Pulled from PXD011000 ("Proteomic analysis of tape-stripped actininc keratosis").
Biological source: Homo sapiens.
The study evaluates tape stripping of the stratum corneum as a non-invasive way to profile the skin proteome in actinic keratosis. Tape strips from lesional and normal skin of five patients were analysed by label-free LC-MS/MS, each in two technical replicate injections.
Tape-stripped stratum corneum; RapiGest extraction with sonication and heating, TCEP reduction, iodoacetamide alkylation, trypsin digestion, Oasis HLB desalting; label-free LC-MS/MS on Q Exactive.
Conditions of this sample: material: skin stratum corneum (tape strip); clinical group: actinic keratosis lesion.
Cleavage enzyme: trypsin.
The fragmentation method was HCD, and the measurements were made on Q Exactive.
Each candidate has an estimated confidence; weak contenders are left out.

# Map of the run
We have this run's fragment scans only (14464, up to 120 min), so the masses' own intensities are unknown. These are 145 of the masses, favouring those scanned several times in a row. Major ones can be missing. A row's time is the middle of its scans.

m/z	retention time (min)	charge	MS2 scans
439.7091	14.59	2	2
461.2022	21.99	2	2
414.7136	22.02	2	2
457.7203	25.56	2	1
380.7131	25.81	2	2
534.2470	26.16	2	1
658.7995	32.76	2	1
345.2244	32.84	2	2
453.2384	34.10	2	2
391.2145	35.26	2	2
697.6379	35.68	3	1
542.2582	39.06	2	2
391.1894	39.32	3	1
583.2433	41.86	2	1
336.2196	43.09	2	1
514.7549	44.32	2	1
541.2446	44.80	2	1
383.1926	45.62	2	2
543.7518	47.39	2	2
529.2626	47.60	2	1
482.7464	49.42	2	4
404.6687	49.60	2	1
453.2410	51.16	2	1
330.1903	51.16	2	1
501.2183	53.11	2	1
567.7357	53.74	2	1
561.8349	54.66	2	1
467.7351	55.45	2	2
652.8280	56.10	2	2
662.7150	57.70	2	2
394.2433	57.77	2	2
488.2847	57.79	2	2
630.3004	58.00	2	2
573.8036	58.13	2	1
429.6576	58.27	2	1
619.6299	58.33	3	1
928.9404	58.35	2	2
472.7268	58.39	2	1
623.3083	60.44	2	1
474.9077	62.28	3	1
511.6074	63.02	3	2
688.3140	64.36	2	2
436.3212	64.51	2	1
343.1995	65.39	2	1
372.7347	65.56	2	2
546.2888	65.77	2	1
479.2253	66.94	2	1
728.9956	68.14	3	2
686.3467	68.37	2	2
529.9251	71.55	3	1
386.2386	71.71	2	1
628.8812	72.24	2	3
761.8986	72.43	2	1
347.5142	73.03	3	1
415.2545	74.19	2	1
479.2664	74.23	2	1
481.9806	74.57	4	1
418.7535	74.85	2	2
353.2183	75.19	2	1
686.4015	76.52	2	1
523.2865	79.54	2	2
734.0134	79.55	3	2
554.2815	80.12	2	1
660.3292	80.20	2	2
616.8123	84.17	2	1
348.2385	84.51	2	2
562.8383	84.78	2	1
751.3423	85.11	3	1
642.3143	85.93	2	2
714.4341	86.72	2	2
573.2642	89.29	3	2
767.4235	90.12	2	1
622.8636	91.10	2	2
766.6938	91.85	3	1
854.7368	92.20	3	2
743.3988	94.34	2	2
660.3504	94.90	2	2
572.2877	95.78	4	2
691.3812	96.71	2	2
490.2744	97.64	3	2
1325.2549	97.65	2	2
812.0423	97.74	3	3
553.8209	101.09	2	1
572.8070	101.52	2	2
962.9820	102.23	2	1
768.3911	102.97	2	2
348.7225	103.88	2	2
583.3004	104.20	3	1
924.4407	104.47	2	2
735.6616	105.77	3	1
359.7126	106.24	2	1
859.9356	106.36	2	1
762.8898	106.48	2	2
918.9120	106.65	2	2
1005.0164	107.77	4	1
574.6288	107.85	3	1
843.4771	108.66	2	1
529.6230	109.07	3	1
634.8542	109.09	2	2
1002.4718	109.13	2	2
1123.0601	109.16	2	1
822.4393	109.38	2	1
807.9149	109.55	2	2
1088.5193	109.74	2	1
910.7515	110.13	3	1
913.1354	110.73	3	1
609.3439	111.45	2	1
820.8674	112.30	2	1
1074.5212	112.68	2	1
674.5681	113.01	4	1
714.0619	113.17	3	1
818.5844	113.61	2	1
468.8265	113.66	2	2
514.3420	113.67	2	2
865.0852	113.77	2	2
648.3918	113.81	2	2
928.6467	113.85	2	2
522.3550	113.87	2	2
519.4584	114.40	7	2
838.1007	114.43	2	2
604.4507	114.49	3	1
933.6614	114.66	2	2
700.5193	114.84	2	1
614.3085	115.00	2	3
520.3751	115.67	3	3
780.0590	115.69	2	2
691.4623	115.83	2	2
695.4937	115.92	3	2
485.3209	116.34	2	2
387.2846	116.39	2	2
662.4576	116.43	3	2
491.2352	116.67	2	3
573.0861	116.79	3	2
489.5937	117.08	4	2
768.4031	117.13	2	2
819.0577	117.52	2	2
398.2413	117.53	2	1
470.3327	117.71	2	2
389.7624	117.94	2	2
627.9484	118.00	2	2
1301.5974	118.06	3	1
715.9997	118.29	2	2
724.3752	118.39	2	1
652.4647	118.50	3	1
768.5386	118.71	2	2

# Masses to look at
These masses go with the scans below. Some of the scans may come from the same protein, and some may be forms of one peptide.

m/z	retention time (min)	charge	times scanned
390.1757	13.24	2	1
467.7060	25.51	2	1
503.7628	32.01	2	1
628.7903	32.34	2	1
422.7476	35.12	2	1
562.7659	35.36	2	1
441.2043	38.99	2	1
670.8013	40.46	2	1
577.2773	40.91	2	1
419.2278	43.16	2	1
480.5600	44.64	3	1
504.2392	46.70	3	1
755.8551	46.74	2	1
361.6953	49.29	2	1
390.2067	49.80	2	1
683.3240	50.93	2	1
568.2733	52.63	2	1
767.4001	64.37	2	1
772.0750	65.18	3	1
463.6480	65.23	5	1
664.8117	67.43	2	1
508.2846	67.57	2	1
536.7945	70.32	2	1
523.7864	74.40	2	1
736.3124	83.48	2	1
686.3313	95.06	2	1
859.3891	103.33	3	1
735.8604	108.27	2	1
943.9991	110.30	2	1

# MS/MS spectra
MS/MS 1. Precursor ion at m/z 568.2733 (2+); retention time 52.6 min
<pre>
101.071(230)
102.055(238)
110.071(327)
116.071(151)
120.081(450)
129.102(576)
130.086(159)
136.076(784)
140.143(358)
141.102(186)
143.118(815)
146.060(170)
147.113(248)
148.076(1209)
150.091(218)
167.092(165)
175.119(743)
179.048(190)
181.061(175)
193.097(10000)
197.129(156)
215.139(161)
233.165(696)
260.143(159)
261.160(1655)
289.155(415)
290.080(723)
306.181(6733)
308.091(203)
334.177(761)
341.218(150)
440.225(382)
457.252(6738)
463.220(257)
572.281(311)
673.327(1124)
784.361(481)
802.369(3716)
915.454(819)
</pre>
Fragment matches: 102.055 -> E immonium | 136.076 -> Y immonium | 175.119 -> y1+ | 193.097 -> a1+ | 306.181 -> a2+ | 334.177 -> b2+ | 440.225 -> y4-NH3+ | 457.252 -> y4+ | 463.220 -> b3+ | 572.281 -> y5+ | 673.327 -> y6+ | 784.361 -> y7-H2O+ | 802.369 -> y7+ | 915.454 -> y8+
Potential peptides: {"[+57.0215]-YIETDPANR": 0.85}

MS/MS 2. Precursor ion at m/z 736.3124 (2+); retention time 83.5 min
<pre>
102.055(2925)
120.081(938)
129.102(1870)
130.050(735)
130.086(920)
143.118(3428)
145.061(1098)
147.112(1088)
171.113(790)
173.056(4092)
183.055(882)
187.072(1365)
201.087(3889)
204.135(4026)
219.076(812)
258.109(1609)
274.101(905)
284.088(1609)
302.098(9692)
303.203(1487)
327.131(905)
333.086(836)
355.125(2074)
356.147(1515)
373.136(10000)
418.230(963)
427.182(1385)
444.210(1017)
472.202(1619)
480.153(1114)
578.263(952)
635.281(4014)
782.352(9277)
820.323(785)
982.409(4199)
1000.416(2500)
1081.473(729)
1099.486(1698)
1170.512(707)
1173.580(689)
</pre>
Fragment matches: 102.055 -> E immonium | 120.081 -> F immonium | 129.102 -> y1-H2O+ | 130.086 -> y1-NH3+ | 143.118 -> internal AV-CO | 145.061 -> a2+ | 147.112 -> y1+ | 171.113 -> internal AV | 173.056 -> b2+ | 187.072 -> internal GE | 201.087 -> internal EA | 204.135 -> y2+ | 258.109 -> internal GEA | 274.101 -> a3+ | 284.088 -> b3-H2O+ | 302.098 -> b3+ | 303.203 -> y3+ | 333.086 -> internal GC[+57.0215]D | 355.125 -> b4-H2O+ | 373.136 -> b4+ | 418.230 -> y4+ | 444.210 -> a5+ | 472.202 -> b5+ | 480.153 -> internal FGC[+57.0215]D | 578.263 -> y5+ | 635.281 -> y6+ | 782.352 -> y7+ | 982.409 -> y8-H2O+ | 1000.416 -> y8+ | 1081.473 -> y9-H2O+ | 1099.486 -> y9+ | 1170.512 -> y10+
Potential peptides: {"DGEAVW[+31.9898]FGC[+57.0215]DVGK": 0.90}

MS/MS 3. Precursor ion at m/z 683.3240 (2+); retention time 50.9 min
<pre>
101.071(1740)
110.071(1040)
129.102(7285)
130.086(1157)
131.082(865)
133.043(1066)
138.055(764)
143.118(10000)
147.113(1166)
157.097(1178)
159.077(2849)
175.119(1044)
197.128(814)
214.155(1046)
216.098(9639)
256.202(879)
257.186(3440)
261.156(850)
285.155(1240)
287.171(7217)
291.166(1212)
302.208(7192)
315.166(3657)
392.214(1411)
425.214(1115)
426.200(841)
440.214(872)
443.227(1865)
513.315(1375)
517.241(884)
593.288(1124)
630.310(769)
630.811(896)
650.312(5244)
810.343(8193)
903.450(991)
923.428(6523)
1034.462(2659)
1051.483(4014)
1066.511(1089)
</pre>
Fragment matches: 101.071 -> Q immonium | 129.102 -> y1-H2O+ | 130.086 -> y1-NH3+ | 131.082 -> a2+ | 133.043 -> C(cam) immonium | 147.113 -> y1+ | 157.097 -> internal GV | 159.077 -> b2+ | 216.098 -> b3+ | 285.155 -> internal GVQ | 287.171 -> a4+ | 291.166 -> y3+ | 315.166 -> b4+ | 392.214 -> y4+ | 425.214 -> b5-H2O+ | 426.200 -> b5-NH3+ | 443.227 -> b5+ | 517.241 -> y11-H2O++ | 593.288 -> y7+ | 650.312 -> y8+ | 810.343 -> y9+ | 923.428 -> y10+ | 1034.462 -> y11-NH3+ | 1051.483 -> y11+
Potential peptides: {"TGGVQLC[+57.0215]GGGSTGSK": 0.99}

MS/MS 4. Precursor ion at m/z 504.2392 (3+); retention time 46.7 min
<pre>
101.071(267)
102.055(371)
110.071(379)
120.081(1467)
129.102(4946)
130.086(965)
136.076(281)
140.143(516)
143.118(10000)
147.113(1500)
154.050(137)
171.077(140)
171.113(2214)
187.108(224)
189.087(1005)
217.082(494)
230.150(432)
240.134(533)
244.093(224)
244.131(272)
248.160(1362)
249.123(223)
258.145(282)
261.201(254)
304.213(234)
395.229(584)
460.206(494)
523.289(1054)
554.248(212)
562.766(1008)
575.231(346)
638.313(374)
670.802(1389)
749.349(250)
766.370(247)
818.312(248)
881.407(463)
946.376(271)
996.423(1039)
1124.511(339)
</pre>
Fragment matches: 101.071 -> Q immonium | 102.055 -> E immonium | 120.081 -> F immonium | 129.102 -> y1-H2O+ | 130.086 -> y1-NH3+ | 143.118 -> a2+ | 147.113 -> y1+ | 171.113 -> b2+ | 187.108 -> internal VS | 189.087 -> internal SE-CO | 217.082 -> internal SE | 230.150 -> a3+ | 240.134 -> b3-H2O+ | 244.093 -> internal DQ | 244.131 -> internal KD | 248.160 -> y2+ | 249.123 -> internal FT | 258.145 -> b3+ | 395.229 -> y3+ | 460.206 -> internal SEKD | 523.289 -> y5+ | 554.248 -> y10-NH3++ | 562.766 -> y10++ | 638.313 -> y6+ | 670.802 -> y12++ | 749.349 -> y7-NH3+ | 766.370 -> y7+ | 881.407 -> y8+ | 996.423 -> y9+ | 1124.511 -> y10+
Potential peptides: {"AVSEKDDQDGAFTK": 0.99}

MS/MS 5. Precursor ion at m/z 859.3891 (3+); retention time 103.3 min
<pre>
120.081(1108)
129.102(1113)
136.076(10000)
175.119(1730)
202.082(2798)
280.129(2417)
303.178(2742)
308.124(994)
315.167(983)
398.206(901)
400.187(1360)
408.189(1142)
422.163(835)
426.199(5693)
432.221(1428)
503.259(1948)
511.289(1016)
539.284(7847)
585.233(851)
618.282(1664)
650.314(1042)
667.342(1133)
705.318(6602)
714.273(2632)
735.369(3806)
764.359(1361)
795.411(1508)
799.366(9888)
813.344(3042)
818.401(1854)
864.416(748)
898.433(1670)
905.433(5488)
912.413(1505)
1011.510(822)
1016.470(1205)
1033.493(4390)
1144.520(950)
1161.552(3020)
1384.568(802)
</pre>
Fragment matches: 129.102 -> y1-H2O+ | 136.076 -> Y immonium | 202.082 -> internal GGS | 280.129 -> a2+ | 308.124 -> b2+ | 400.187 -> y7++ | 422.163 -> b4+ | 585.233 -> b5+ | 714.273 -> b6+ | 735.369 -> y7-CH4SO+ | 799.366 -> y7+ | 813.344 -> b7+ | 898.433 -> y8+ | 912.413 -> b8+ | 1011.510 -> y9+ | 1384.568 -> b14-H2O+
Potential peptides: {"[+57.0215]-SYGGYEVVGGSSDSYLVPGM[+15.9949]TYSK": 0.30}

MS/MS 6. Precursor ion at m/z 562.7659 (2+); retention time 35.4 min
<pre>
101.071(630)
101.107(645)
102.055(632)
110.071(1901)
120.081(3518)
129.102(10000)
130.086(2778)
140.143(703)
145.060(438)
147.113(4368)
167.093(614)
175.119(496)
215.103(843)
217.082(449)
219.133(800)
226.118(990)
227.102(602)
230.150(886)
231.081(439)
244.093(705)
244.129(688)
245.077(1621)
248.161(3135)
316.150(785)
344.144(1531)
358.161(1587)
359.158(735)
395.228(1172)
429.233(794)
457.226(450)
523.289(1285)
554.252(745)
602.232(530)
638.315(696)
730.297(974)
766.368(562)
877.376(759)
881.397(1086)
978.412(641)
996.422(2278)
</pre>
Relative to scan 4, the neutral mass is about 386.18 Da lighter. Shared peaks include that scan's y1+, y2+, y3+, y5+, y6+, y7+, y8+ and y9+.
Fragment matches: 101.071 -> Q immonium | 101.107 -> a1+ | 120.081 -> F immonium | 129.102 -> y1-H2O+ | 130.086 -> y1-NH3+ | 147.113 -> y1+ | 226.118 -> b2-H2O+ | 227.102 -> b2-NH3+ | 230.150 -> y2-H2O+ | 244.093 -> internal DQ | 244.129 -> b2+ | 248.161 -> y2+ | 359.158 -> b3+ | 395.228 -> y3+ | 523.289 -> y5+ | 554.252 -> precursor-NH3++ | 602.232 -> b5+ | 638.315 -> y6+ | 730.297 -> b7+ | 766.368 -> y7+ | 877.376 -> b8+ | 881.397 -> y8+ | 978.412 -> b9+ | 996.422 -> y9+
Potential peptides: {"KDDQDGAFTK": 0.99}

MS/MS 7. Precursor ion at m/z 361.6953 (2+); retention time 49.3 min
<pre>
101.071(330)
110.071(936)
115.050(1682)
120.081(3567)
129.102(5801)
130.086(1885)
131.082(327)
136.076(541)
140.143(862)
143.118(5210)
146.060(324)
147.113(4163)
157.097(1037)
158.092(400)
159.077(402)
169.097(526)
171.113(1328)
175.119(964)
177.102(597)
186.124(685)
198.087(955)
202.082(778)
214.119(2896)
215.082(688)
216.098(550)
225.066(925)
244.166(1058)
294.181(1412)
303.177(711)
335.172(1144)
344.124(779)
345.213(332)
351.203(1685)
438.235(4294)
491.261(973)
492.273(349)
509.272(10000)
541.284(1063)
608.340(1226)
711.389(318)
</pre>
Fragment matches: 115.050 -> b2+ | 120.081 -> F immonium | 129.102 -> y1-H2O+ | 130.086 -> y1-NH3+ | 131.082 -> internal AS-CO | 143.118 -> internal VA-CO | 147.113 -> y1+ | 157.097 -> internal GV | 159.077 -> internal AS | 171.113 -> internal VA | 186.124 -> a3+ | 198.087 -> internal ASG-H2O | 214.119 -> b3+ | 216.098 -> internal ASG | 294.181 -> y2+ | 351.203 -> y3+ | 438.235 -> y4+ | 491.261 -> y5-H2O+ | 509.272 -> y5+ | 608.340 -> y6+
Potential peptides: {"GGVASGFK": 0.99}

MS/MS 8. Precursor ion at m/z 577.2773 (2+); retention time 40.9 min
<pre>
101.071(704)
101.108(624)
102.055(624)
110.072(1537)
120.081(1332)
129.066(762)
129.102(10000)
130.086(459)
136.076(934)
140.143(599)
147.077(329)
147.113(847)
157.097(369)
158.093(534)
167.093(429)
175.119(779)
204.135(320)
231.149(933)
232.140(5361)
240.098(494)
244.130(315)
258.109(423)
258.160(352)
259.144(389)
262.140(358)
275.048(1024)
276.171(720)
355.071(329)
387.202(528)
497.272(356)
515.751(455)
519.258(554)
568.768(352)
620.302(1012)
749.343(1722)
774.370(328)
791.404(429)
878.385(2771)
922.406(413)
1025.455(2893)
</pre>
Fragment matches: 101.108 -> a1+ | 102.055 -> E immonium | 120.081 -> F immonium | 158.093 -> y1-NH3+ | 175.119 -> y1+ | 232.140 -> y2+ | 258.160 -> b2-H2O+ | 259.144 -> b2-NH3+ | 276.171 -> b2+ | 387.202 -> b3-H2O+ | 519.258 -> y5+ | 568.768 -> precursor-NH3++ | 620.302 -> y6+ | 749.343 -> y7+ | 878.385 -> y8+ | 1025.455 -> y9+
Potential peptides: {"KFEETTADGR": 0.99}

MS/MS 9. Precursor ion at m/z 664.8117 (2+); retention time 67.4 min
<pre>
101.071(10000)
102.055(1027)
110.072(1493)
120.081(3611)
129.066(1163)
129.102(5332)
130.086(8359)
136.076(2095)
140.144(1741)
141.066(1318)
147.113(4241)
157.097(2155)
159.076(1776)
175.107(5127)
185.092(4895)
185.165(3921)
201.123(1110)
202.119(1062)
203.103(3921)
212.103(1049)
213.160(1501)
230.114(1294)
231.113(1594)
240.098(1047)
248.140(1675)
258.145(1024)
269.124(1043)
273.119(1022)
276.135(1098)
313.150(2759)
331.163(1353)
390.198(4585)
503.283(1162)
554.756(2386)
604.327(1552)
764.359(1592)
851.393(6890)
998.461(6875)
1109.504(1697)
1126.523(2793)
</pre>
Fragment matches: 101.071 -> Q immonium | 120.081 -> F immonium | 129.102 -> y1-H2O+ | 130.086 -> y1-NH3+ | 147.113 -> y1+ | 175.107 -> a2+ | 185.092 -> b2-H2O+ | 202.119 -> internal TQ-CO | 203.103 -> b2+ | 212.103 -> internal TQ-H2O | 230.114 -> internal TQ | 248.140 -> internal QF-CO | 276.135 -> internal QF | 313.150 -> b3-H2O+ | 331.163 -> b3+ | 390.198 -> y3+ | 503.283 -> y4+ | 554.756 -> y9-H2O++ | 604.327 -> y5+ | 764.359 -> y6+ | 851.393 -> y7+ | 998.461 -> y8+ | 1109.504 -> y9-NH3+ | 1126.523 -> y9+
Potential peptides: {"TTQFSC[+57.0215]TLGE[+57.0215]K": 0.65}

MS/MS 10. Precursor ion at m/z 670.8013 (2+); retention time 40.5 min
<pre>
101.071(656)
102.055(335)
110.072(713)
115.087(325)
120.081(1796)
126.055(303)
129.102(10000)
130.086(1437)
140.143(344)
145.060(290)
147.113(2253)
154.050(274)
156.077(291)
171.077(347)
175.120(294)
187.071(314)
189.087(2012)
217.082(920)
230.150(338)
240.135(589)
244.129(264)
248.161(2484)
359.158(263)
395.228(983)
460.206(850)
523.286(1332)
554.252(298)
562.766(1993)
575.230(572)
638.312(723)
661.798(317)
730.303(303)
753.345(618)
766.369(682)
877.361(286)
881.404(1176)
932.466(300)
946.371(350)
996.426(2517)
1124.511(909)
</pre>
Against scan 4, this peptide measures about 170.11 Da lighter. Shared peaks include that scan's y3+, y5+, y6+, y7+, y8+, y9+, y10+ and y10++.
Fragment matches: 101.071 -> Q immonium | 102.055 -> E immonium | 120.081 -> F immonium | 129.102 -> y1-H2O+ | 130.086 -> y1-NH3+ | 147.113 -> y1+ | 189.087 -> a2+ | 217.082 -> b2+ | 230.150 -> y2-H2O+ | 244.129 -> internal KD | 248.161 -> y2+ | 359.158 -> internal KDD | 395.228 -> y3+ | 460.206 -> b4+ | 523.286 -> y5+ | 554.252 -> y10-NH3++ | 562.766 -> y10++ | 575.230 -> b5+ | 638.312 -> y6+ | 661.798 -> precursor-H2O++ | 766.369 -> y7+ | 881.404 -> y8+ | 946.371 -> b9+ | 996.426 -> y9+ | 1124.511 -> y10+
Potential peptides: {"SEKDDQDGAFTK": 0.99}

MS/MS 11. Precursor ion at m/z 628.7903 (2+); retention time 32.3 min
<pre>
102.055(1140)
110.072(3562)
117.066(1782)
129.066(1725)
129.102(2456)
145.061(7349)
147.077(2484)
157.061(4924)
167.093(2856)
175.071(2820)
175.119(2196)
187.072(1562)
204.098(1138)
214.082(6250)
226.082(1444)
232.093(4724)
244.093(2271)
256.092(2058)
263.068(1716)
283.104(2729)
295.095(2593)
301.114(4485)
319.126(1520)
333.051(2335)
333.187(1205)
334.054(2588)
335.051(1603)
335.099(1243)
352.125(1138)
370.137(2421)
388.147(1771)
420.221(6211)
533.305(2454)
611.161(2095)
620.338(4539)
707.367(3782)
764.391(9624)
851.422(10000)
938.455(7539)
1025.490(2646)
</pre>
Fragment matches: 117.066 -> a2+ | 145.061 -> b2+ | 147.077 -> internal SS-CO | 157.061 -> internal SS-H2O | 175.071 -> internal SS | 175.119 -> y1+ | 204.098 -> a3+ | 214.082 -> b3-H2O+ | 232.093 -> b3+ | 301.114 -> b4-H2O+ | 319.126 -> b4+ | 333.187 -> y3+ | 388.147 -> b5-H2O+ | 420.221 -> y4+ | 533.305 -> y5+ | 620.338 -> y6+ | 707.367 -> y7+ | 764.391 -> y8+ | 851.422 -> y9+ | 938.455 -> y10+ | 1025.490 -> y11+
Potential peptides: {"SGSSSSGSSISSAR": 0.99}

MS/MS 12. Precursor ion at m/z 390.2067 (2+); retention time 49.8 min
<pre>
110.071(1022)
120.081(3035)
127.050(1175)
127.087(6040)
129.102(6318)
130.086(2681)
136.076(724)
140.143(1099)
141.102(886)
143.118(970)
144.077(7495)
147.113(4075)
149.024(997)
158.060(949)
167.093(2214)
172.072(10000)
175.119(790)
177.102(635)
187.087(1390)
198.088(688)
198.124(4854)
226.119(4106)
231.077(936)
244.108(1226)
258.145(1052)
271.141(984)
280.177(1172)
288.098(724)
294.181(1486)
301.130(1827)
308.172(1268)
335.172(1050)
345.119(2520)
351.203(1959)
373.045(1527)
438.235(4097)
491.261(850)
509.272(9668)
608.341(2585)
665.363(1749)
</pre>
Relative to scan 7, this peptide measures about 57.02 Da heavier. Shared peaks include scan 7's y1+, y2+, y3+, y4+, y5+ and y6+. Shifted by that mass: scan 7's b2+ to 172.072, b3+ to 271.141.
Fragment matches: 120.081 -> F immonium | 129.102 -> y1-H2O+ | 130.086 -> y1-NH3+ | 144.077 -> a2+ | 147.113 -> y1+ | 172.072 -> b2+ | 258.145 -> internal VAS | 271.141 -> b3+ | 294.181 -> y2+ | 351.203 -> y3+ | 438.235 -> y4+ | 491.261 -> y5-H2O+ | 509.272 -> y5+ | 608.341 -> y6+ | 665.363 -> y7+
Potential peptides: {"[+57.0215]-GGVASGFK": 0.90}

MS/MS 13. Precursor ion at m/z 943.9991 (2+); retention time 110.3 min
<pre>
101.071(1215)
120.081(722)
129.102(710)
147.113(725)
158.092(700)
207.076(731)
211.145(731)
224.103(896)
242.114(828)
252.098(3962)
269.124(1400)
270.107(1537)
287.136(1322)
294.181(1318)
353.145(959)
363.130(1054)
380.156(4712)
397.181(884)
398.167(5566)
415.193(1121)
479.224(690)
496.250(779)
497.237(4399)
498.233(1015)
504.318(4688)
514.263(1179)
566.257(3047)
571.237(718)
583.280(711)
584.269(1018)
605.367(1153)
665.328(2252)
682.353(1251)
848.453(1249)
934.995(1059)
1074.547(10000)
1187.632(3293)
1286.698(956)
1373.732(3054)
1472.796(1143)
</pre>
Fragment matches: no ion series assigned
Potential peptides: unknown

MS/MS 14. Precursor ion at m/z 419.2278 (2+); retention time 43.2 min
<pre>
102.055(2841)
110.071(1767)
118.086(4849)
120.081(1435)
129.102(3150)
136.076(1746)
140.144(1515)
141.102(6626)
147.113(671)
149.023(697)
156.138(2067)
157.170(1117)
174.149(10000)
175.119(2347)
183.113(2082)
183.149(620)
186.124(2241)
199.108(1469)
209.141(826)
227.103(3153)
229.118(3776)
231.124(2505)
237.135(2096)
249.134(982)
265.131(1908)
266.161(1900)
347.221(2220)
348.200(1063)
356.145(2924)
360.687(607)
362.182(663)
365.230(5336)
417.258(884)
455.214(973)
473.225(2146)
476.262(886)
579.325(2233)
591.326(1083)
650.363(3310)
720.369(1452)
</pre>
Fragment matches: 102.055 -> E immonium | 110.071 -> H immonium | 118.086 -> y1+ | 229.118 -> y2-H2O+ | 249.134 -> b2-NH3+ | 266.161 -> b2+ | 347.221 -> b3-H2O+ | 348.200 -> b3-NH3+ | 356.145 -> internal PEE | 360.687 -> b6++ | 365.230 -> b3+ | 455.214 -> y4-H2O+ | 473.225 -> y4+ | 591.326 -> b5+ | 720.369 -> b6+
Potential peptides: {"KHVPEEV": 0.90}

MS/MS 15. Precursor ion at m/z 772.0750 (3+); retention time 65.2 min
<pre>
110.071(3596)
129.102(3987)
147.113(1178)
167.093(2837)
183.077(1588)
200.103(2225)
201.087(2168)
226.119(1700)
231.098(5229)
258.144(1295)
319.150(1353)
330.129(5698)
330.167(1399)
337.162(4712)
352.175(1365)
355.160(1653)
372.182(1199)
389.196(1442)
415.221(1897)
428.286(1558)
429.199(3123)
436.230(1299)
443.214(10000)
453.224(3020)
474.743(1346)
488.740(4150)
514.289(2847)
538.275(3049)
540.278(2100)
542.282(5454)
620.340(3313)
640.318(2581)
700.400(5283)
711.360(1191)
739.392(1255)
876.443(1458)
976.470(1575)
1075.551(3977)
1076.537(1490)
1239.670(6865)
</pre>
Fragment matches: 110.071 -> H immonium | 129.102 -> y1-H2O+ | 147.113 -> y1+ | 183.077 -> b2-NH3+ | 200.103 -> b2+ | 226.119 -> internal PQ | 258.144 -> y2-NH3+ | 319.150 -> b3-H2O+ | 337.162 -> b3+ | 355.160 -> internal PQE | 436.230 -> b4+ | 453.224 -> b7++ | 488.740 -> b8++ | 538.275 -> b9++ | 540.278 -> internal PQEGK | 620.340 -> y11++ | 700.400 -> y6+ | 711.360 -> b6+ | 976.470 -> b8+ | 1075.551 -> b9+ | 1239.670 -> y11+
Potential peptides: {"AQHVFQH[+57.0215]AVPQEGKPITNQK": 0.40}

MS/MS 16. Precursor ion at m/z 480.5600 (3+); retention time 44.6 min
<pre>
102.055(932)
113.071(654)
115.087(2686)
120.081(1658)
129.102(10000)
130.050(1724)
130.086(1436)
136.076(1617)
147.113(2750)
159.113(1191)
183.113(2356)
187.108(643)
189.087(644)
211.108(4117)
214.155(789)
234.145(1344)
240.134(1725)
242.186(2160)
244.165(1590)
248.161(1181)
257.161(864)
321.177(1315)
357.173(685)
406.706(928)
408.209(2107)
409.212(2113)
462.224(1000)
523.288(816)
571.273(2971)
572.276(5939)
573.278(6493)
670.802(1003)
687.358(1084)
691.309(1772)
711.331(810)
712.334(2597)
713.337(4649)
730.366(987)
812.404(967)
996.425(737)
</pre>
Relative to scan 4, the neutral mass is about 71.04 Da lighter. The peaks in common include that scan's y1+, y2+, y5+, y9+ and y12++. Shifted by that mass: scan 4's b3+ to 187.108 (b2+ here).
Fragment matches: 102.055 -> E immonium | 120.081 -> F immonium | 129.102 -> y1-H2O+ | 130.086 -> y1-NH3+ | 147.113 -> y1+ | 159.113 -> a2+ | 187.108 -> b2+ | 248.161 -> y2+ | 523.288 -> y5+ | 670.802 -> y12++ | 996.425 -> y9+
Potential peptides: {"VSEKDDQDGAFTK": 0.90}

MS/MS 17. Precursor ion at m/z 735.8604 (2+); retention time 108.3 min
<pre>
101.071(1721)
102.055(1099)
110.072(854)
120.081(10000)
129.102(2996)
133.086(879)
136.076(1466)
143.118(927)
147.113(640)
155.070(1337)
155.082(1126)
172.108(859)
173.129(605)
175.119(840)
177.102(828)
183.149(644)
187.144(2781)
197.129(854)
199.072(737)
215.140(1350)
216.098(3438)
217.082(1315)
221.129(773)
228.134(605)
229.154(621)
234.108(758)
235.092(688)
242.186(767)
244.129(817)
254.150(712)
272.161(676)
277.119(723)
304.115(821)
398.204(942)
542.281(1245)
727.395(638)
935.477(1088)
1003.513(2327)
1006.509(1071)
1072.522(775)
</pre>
Fragment matches: 101.071 -> Q immonium | 102.055 -> E immonium | 120.081 -> F immonium | 216.098 -> y2-H2O+ | 217.082 -> y2-NH3+ | 234.108 -> y2+ | 242.186 -> b2+ | 304.115 -> y3-NH3+ | 727.395 -> b6+ | 1003.513 -> b8+
Potential peptides: {"KLNIEEFEFSQS": 0.85}

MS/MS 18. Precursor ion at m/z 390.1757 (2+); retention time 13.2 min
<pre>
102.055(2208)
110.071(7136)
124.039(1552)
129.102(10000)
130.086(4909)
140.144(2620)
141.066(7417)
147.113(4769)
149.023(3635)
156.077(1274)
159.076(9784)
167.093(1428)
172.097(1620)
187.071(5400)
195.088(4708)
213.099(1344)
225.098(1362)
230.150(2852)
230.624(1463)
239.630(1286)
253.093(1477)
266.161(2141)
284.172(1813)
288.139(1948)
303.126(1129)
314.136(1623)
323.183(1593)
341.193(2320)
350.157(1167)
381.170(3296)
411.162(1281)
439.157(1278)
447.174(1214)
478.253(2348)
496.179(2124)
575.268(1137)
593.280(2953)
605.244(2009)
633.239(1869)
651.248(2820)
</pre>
Fragment matches: 102.055 -> E immonium | 110.071 -> H immonium | 129.102 -> y1-H2O+ | 130.086 -> y1-NH3+ | 147.113 -> y1+ | 159.076 -> a2+ | 167.093 -> internal HG-CO | 187.071 -> b2+ | 195.088 -> internal HG | 225.098 -> internal DH-CO | 239.630 -> y4++ | 253.093 -> internal DH | 266.161 -> y2-H2O+ | 284.172 -> y2+ | 288.139 -> y5-H2O++ | 323.183 -> y3-H2O+ | 341.193 -> y3+ | 381.170 -> precursor-H2O++ | 411.162 -> a4+ | 439.157 -> b4+ | 447.174 -> internal DHGH | 478.253 -> y4+ | 496.179 -> b5+ | 575.268 -> y5-H2O+ | 593.280 -> y5+ | 605.244 -> a6+ | 633.239 -> b6+
Potential peptides: {"GEDHGHK": 0.99}

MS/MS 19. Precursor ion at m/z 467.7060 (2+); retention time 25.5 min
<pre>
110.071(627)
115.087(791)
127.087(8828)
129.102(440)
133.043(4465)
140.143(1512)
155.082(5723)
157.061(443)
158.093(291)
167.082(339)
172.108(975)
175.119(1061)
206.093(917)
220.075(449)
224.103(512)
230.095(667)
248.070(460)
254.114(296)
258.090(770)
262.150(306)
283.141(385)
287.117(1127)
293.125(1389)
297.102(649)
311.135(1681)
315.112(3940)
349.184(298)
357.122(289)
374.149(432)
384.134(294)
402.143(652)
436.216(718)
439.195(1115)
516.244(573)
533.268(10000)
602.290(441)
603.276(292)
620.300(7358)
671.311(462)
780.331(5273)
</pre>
Fragment matches: 127.087 -> a2+ | 133.043 -> C(cam) immonium | 155.082 -> b2+ | 158.093 -> y1-NH3+ | 175.119 -> y1+ | 220.075 -> internal C[+57.0215]S-CO | 230.095 -> internal PC[+57.0215]-CO | 248.070 -> internal C[+57.0215]S | 258.090 -> internal PC[+57.0215] | 262.150 -> y2+ | 287.117 -> a3+ | 297.102 -> b3-H2O+ | 315.112 -> b3+ | 349.184 -> y3+ | 374.149 -> a4+ | 384.134 -> b4-H2O+ | 402.143 -> b4+ | 436.216 -> y4+ | 439.195 -> y8++ | 516.244 -> y5-NH3+ | 533.268 -> y5+ | 602.290 -> y6-H2O+ | 603.276 -> y6-NH3+ | 620.300 -> y6+ | 780.331 -> y7+
Potential peptides: {"GPC[+57.0215]SPSSSR": 0.99}

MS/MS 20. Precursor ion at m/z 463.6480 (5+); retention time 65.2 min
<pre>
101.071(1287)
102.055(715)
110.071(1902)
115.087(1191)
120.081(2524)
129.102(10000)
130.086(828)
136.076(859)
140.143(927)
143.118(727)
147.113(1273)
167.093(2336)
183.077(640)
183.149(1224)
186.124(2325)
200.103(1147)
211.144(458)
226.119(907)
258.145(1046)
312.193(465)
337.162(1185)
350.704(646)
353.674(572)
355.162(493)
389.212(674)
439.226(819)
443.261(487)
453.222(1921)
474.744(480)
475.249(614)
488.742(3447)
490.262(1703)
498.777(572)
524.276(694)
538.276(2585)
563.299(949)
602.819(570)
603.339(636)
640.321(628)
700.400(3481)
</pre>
Fragment matches: 101.071 -> Q immonium | 102.055 -> E immonium | 110.071 -> H immonium | 120.081 -> F immonium | 129.102 -> y1-H2O+ | 130.086 -> y1-NH3+ | 147.113 -> y1+ | 183.077 -> b2-NH3+ | 183.149 -> internal PI-CO | 186.124 -> internal GK | 200.103 -> b2+ | 211.144 -> internal PI | 226.119 -> internal PQ | 258.145 -> y2-NH3+ | 312.193 -> internal PIT | 337.162 -> b3+ | 350.704 -> y6++ | 355.162 -> internal PQE | 389.212 -> y3+ | 443.261 -> y8++ | 453.222 -> b7++ | 488.742 -> b8++ | 490.262 -> y4+ | 498.777 -> y9-H2O++ | 538.276 -> b9++ | 563.299 -> y10-NH3++ | 700.400 -> y6+
Potential peptides: {"AQHVFQH[+57.0215]AVPQEGKPITNQK": 0.35, "AQH[+57.0215]VFQHAVPQEGKPITNQK": 0.20, "[+57.0215]-AQHVFQHAVPQEGKPITNQK": 0.05}
The doubt is over which residue is modified.

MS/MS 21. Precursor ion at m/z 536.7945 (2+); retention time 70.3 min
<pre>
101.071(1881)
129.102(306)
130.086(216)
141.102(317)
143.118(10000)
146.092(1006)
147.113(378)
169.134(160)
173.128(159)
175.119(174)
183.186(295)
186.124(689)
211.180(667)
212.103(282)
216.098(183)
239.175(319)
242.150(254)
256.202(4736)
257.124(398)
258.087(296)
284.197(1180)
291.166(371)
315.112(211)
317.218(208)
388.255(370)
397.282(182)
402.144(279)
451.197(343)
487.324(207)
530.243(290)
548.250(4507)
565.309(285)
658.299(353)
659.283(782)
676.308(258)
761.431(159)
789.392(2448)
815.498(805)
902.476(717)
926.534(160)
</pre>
Fragment matches: 101.071 -> Q immonium | 129.102 -> y1-H2O+ | 130.086 -> y1-NH3+ | 143.118 -> a1+ | 147.113 -> y1+ | 242.150 -> internal LQ | 256.202 -> a2+ | 284.197 -> b2+ | 291.166 -> y3+ | 315.112 -> internal PC[+57.0215]G | 397.282 -> b3+ | 402.144 -> internal PC[+57.0215]GS | 451.197 -> y4+ | 530.243 -> y5-H2O+ | 548.250 -> y5+ | 658.299 -> y6-H2O+ | 659.283 -> y6-NH3+ | 676.308 -> y6+ | 789.392 -> y7+ | 902.476 -> y8+
Potential peptides: {"[+57.0215]-IILQPC[+57.0215]GSK": 0.90}

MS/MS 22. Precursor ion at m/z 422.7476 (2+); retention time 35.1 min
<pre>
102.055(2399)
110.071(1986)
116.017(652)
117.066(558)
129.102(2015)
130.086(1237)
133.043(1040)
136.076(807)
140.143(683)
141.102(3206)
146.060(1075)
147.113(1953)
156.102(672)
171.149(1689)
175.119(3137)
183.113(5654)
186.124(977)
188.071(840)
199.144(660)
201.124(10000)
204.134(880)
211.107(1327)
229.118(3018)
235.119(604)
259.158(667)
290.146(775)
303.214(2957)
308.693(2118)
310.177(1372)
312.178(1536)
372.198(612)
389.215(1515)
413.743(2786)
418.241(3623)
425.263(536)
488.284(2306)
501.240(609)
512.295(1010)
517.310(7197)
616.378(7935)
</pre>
Fragment matches: 102.055 -> a1+ | 129.102 -> y1-H2O+ | 130.086 -> y1-NH3+ | 147.113 -> y1+ | 171.149 -> internal VV-CO | 199.144 -> internal VV | 201.124 -> a2+ | 211.107 -> b2-H2O+ | 229.118 -> b2+ | 259.158 -> y4++ | 303.214 -> y2+ | 308.693 -> y5++ | 310.177 -> b3-H2O+ | 413.743 -> precursor-H2O++ | 418.241 -> y3+ | 517.310 -> y4+ | 616.378 -> y5+
Potential peptides: {"EVVVDRK": 0.99}

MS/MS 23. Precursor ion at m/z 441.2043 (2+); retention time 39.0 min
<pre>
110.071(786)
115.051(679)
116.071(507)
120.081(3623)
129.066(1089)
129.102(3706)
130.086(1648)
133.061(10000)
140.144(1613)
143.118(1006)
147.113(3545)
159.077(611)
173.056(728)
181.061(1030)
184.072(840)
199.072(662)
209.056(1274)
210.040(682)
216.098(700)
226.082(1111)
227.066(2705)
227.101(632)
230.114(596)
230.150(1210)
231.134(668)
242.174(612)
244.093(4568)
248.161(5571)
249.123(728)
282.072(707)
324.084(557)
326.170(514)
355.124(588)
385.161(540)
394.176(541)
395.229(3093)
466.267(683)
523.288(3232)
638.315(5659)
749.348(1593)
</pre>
Against scan 6, the neutral mass is about 243.12 Da lighter. Recurring here: scan 6's y1+, y2+, y3+, y5+ and y6+.
Fragment matches: 120.081 -> F immonium | 129.066 -> internal GA | 129.102 -> y1-H2O+ | 130.086 -> y1-NH3+ | 147.113 -> y1+ | 173.056 -> internal DG | 216.098 -> a2+ | 226.082 -> b2-H2O+ | 227.066 -> b2-NH3+ | 230.150 -> y2-H2O+ | 231.134 -> y2-NH3+ | 244.093 -> b2+ | 248.161 -> y2+ | 249.123 -> internal FT | 395.229 -> y3+ | 466.267 -> y4+ | 523.288 -> y5+ | 638.315 -> y6+ | 749.348 -> y7-NH3+
Potential peptides: {"DQDGAFTK": 0.99}

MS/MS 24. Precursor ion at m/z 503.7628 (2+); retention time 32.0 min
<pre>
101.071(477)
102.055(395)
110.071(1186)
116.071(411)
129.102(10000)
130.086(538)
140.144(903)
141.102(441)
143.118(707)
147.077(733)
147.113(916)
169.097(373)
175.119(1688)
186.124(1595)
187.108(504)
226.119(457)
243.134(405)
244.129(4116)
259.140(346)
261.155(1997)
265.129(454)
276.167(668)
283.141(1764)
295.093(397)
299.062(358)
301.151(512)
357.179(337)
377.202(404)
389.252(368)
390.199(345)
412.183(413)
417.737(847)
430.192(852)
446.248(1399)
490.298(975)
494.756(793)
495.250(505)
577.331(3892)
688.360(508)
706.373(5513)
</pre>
Fragment matches: 102.055 -> E immonium | 175.119 -> y1+ | 186.124 -> internal GK | 259.140 -> y2-NH3+ | 276.167 -> y2+ | 283.141 -> b3-H2O+ | 301.151 -> b3+ | 357.179 -> b7-H2O++ | 389.252 -> y3+ | 412.183 -> b4-H2O+ | 417.737 -> y7++ | 430.192 -> b4+ | 446.248 -> y8++ | 490.298 -> y4+ | 494.756 -> precursor-H2O++ | 495.250 -> precursor-NH3++ | 577.331 -> y5+ | 688.360 -> y6-H2O+ | 706.373 -> y6+
Potential peptides: {"DGKESTITR": 0.99}

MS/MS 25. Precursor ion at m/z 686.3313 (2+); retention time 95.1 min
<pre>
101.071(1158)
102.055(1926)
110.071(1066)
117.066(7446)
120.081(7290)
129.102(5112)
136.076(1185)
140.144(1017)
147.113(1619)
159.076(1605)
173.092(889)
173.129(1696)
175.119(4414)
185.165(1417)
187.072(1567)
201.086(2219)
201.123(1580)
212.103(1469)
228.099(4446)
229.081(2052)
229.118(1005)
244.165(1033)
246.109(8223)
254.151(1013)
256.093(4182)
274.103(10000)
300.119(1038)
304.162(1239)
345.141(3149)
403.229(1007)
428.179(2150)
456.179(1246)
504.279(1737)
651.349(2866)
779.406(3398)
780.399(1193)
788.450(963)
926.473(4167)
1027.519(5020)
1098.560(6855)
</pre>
Fragment matches: 101.071 -> Q immonium | 102.055 -> E immonium | 117.066 -> a1+ | 120.081 -> F immonium | 173.092 -> internal AT | 173.129 -> internal TV-CO | 175.119 -> y1+ | 201.086 -> internal EA | 201.123 -> internal TV | 229.118 -> internal VE | 246.109 -> a2+ | 256.093 -> b2-H2O+ | 274.103 -> b2+ | 304.162 -> y2+ | 345.141 -> b3+ | 403.229 -> y3+ | 428.179 -> b4-H2O+ | 504.279 -> y4+ | 651.349 -> y5+ | 779.406 -> y6+ | 926.473 -> y7+ | 1027.519 -> y8+ | 1098.560 -> y9+
Potential peptides: {"[+57.0215]-SEATFQFTVER": 0.65, "SE[+57.0215]ATFQFTVER": 0.05}
The doubt is over which residue is modified.

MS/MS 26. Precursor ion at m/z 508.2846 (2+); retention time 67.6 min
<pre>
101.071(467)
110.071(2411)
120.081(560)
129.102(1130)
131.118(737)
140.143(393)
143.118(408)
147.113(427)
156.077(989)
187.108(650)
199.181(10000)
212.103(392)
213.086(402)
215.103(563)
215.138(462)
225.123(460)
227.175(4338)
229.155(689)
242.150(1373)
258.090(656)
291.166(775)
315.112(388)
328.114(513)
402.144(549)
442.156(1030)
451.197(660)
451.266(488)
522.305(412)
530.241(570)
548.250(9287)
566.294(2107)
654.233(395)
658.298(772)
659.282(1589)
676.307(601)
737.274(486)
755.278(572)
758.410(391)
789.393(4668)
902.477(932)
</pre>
Relative to scan 21, this peptide measures about 57.02 Da lighter. Shared peaks include that scan's y1+, y3+, y4+, y5+, y6+, y7+ and y8+. Moved by the same mass: that scan's b2+ to 227.175.
Fragment matches: 101.071 -> Q immonium | 129.102 -> y1-H2O+ | 147.113 -> y1+ | 199.181 -> a2+ | 227.175 -> b2+ | 242.150 -> internal LQ | 258.090 -> internal PC[+57.0215] | 291.166 -> y3+ | 315.112 -> internal PC[+57.0215]G | 402.144 -> internal PC[+57.0215]GS | 451.197 -> y4+ | 530.241 -> y5-H2O+ | 548.250 -> y5+ | 658.298 -> y6-H2O+ | 659.282 -> y6-NH3+ | 676.307 -> y6+ | 789.393 -> y7+ | 902.477 -> y8+
Potential peptides: {"IILQPC[+57.0215]GSK": 0.99}

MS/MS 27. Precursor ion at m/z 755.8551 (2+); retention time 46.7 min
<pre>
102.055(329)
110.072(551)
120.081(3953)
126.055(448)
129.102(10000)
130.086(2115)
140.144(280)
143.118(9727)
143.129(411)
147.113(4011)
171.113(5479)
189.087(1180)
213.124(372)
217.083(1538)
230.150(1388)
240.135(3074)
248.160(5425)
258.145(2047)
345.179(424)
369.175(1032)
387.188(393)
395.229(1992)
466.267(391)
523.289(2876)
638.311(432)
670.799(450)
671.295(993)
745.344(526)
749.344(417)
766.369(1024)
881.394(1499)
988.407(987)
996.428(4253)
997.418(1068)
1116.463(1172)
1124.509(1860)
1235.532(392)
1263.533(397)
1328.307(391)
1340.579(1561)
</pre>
Same neutral mass as scan 4, in a different charge state and at about the same time. Recurring here: that scan's y3+, y5+, y6+, y7+, y8+, y9+, y10+ and y12++.
Fragment matches: 102.055 -> E immonium | 120.081 -> F immonium | 129.102 -> y1-H2O+ | 130.086 -> y1-NH3+ | 143.118 -> a2+ | 147.113 -> y1+ | 171.113 -> b2+ | 189.087 -> internal SE-CO | 217.083 -> internal SE | 230.150 -> a3+ | 240.135 -> b3-H2O+ | 248.160 -> y2+ | 258.145 -> b3+ | 345.179 -> internal SEK | 369.175 -> b4-H2O+ | 387.188 -> b4+ | 395.229 -> y3+ | 466.267 -> y4+ | 523.289 -> y5+ | 638.311 -> y6+ | 670.799 -> y12++ | 745.344 -> b7+ | 749.344 -> y7-NH3+ | 766.369 -> y7+ | 881.394 -> y8+ | 988.407 -> b9+ | 996.428 -> y9+ | 1116.463 -> b11+ | 1124.509 -> y10+ | 1235.532 -> y11-H2O+ | 1263.533 -> b12+ | 1340.579 -> y12+
Potential peptides: {"AVSEKDDQDGAFTK": 0.99}

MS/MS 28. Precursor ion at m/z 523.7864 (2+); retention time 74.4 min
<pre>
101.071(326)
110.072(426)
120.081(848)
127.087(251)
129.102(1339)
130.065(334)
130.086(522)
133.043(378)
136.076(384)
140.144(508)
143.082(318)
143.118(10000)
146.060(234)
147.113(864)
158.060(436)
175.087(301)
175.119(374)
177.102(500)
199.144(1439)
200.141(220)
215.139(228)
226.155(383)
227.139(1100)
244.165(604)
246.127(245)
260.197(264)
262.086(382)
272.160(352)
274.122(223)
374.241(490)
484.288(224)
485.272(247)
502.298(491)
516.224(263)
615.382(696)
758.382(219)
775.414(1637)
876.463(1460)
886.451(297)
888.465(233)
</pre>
Fragment matches: 101.071 -> Q immonium | 129.102 -> y1-H2O+ | 130.086 -> y1-NH3+ | 133.043 -> C(cam) immonium | 143.118 -> a1+ | 147.113 -> y1+ | 244.165 -> a2+ | 246.127 -> internal C[+57.0215]L-CO | 260.197 -> y2+ | 262.086 -> internal TC[+57.0215] | 272.160 -> b2+ | 274.122 -> internal C[+57.0215]L | 374.241 -> y3+ | 484.288 -> y4-H2O+ | 485.272 -> y4-NH3+ | 502.298 -> y4+ | 516.224 -> internal C[+57.0215]LQN | 615.382 -> y5+ | 758.382 -> y6-NH3+ | 775.414 -> y6+ | 876.463 -> y7+
Potential peptides: {"[+57.0215]-LTC[+57.0215]LQNLK": 0.85}

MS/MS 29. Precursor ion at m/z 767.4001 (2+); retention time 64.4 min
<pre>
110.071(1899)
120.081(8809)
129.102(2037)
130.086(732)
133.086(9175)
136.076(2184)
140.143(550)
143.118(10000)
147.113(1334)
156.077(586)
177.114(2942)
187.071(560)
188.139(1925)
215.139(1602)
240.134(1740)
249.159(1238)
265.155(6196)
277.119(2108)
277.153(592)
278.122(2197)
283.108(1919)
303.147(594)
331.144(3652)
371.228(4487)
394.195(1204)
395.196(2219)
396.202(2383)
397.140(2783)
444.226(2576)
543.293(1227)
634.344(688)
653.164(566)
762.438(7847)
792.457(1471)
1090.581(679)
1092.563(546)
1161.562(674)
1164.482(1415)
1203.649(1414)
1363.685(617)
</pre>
Fragment matches: 110.071 -> H immonium | 129.102 -> y1-H2O+ | 130.086 -> y1-NH3+ | 143.118 -> a1+ | 147.113 -> y1+ | 303.147 -> a2+ | 331.144 -> b2+ | 395.196 -> y3-NH3+ | 444.226 -> b3+ | 543.293 -> b4+ | 762.438 -> y6+ | 1090.581 -> y9+ | 1203.649 -> y10+ | 1363.685 -> y11+
Potential peptides: {"[+57.0215]-IC[+57.0215]LVNDPRPQHK": 0.85}

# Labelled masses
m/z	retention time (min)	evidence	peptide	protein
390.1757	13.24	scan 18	GEDHGHK	BLMH
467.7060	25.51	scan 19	GPC[+57.0215]SPSSSR	CDSN
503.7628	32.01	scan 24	DGKESTITR	FABP5 (or a close relative)
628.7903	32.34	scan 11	SGSSSSGSSISSAR	CDSN
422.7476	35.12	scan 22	EVVVDRK	BLMH
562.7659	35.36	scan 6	KDDQDGAFTK	BLMH
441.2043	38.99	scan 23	DQDGAFTK	BLMH
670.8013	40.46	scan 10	SEKDDQDGAFTK	BLMH
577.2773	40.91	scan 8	KFEETTADGR	FABP5
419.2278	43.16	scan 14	KHVPEEV	BLMH
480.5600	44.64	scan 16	VSEKDDQDGAFTK	BLMH
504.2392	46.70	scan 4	AVSEKDDQDGAFTK	BLMH
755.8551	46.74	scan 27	AVSEKDDQDGAFTK	BLMH
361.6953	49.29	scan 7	GGVASGFK	GSN
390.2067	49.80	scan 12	[+57.0215]-GGVASGFK	GSN
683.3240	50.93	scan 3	TGGVQLC[+57.0215]GGGSTGSK	CDSN
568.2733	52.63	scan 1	[+57.0215]-YIETDPANR	GSN
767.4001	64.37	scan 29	[+57.0215]-IC[+57.0215]LVNDPRPQHK	BLMH
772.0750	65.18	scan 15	AQHVFQH[+57.0215]AVPQEGKPITNQK (only a guess)	BLMH, if the peptide is right
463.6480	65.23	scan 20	AQHVFQH[+57.0215]AVPQEGKPITNQK (only a guess)	BLMH, if the peptide is right
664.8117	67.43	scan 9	TTQFSC[+57.0215]TLGE[+57.0215]K (uncertain)	FABP5, if the peptide is right
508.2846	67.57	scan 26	IILQPC[+57.0215]GSK	CDSN
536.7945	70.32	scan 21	[+57.0215]-IILQPC[+57.0215]GSK	CDSN
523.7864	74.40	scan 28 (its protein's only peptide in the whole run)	[+57.0215]-LTC[+57.0215]LQNLK	CD55 (rests on one peptide)
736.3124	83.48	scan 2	DGEAVW[+31.9898]FGC[+57.0215]DVGK	BLMH
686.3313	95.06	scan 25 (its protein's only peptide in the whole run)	[+57.0215]-SEATFQFTVER (uncertain)	USP7, if the peptide is right (rests on one peptide)
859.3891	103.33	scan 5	[+57.0215]-SYGGYEVVGGSSDSYLVPGM[+15.9949]TYSK (only a guess)	CDSN, if the peptide is right
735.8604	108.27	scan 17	KLNIEEFEFSQS	BLMH
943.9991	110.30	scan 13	unknown	-

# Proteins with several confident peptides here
- Scans 1, 7 and 12: 2 peptides of Gelsolin (GSN, P06396). These scans cover residues 170-177 and 730-738 of its 782 residues.
- Scans 2, 4, 6, 10, 14, 16, 17, 18, 22, 23, 27 and 29: 11 peptides of Bleomycin hydrolase (BLMH, Q13867). These scans cover residues 89-100, 268-279, 318-330, 378-391, 399-405 and 421-433 of its 455 residues. Scans 15 and 20 may belong here too.
- Scans 3, 11, 19, 21 and 26: 4 peptides of Corneodesmosin (CDSN, Q15517). These scans cover residues 69-82, 374-397 and 443-451 of its 529 residues. Scan 5 may belong here too.
- Scans 8 and 24: 2 peptides of Fatty acid-binding protein 5 (FABP5, Q01469). These scans cover residues 72-81 and 101-109 of its 135 residues. 1 of the peptides could also come from a close relative. Scan 9 may belong here too.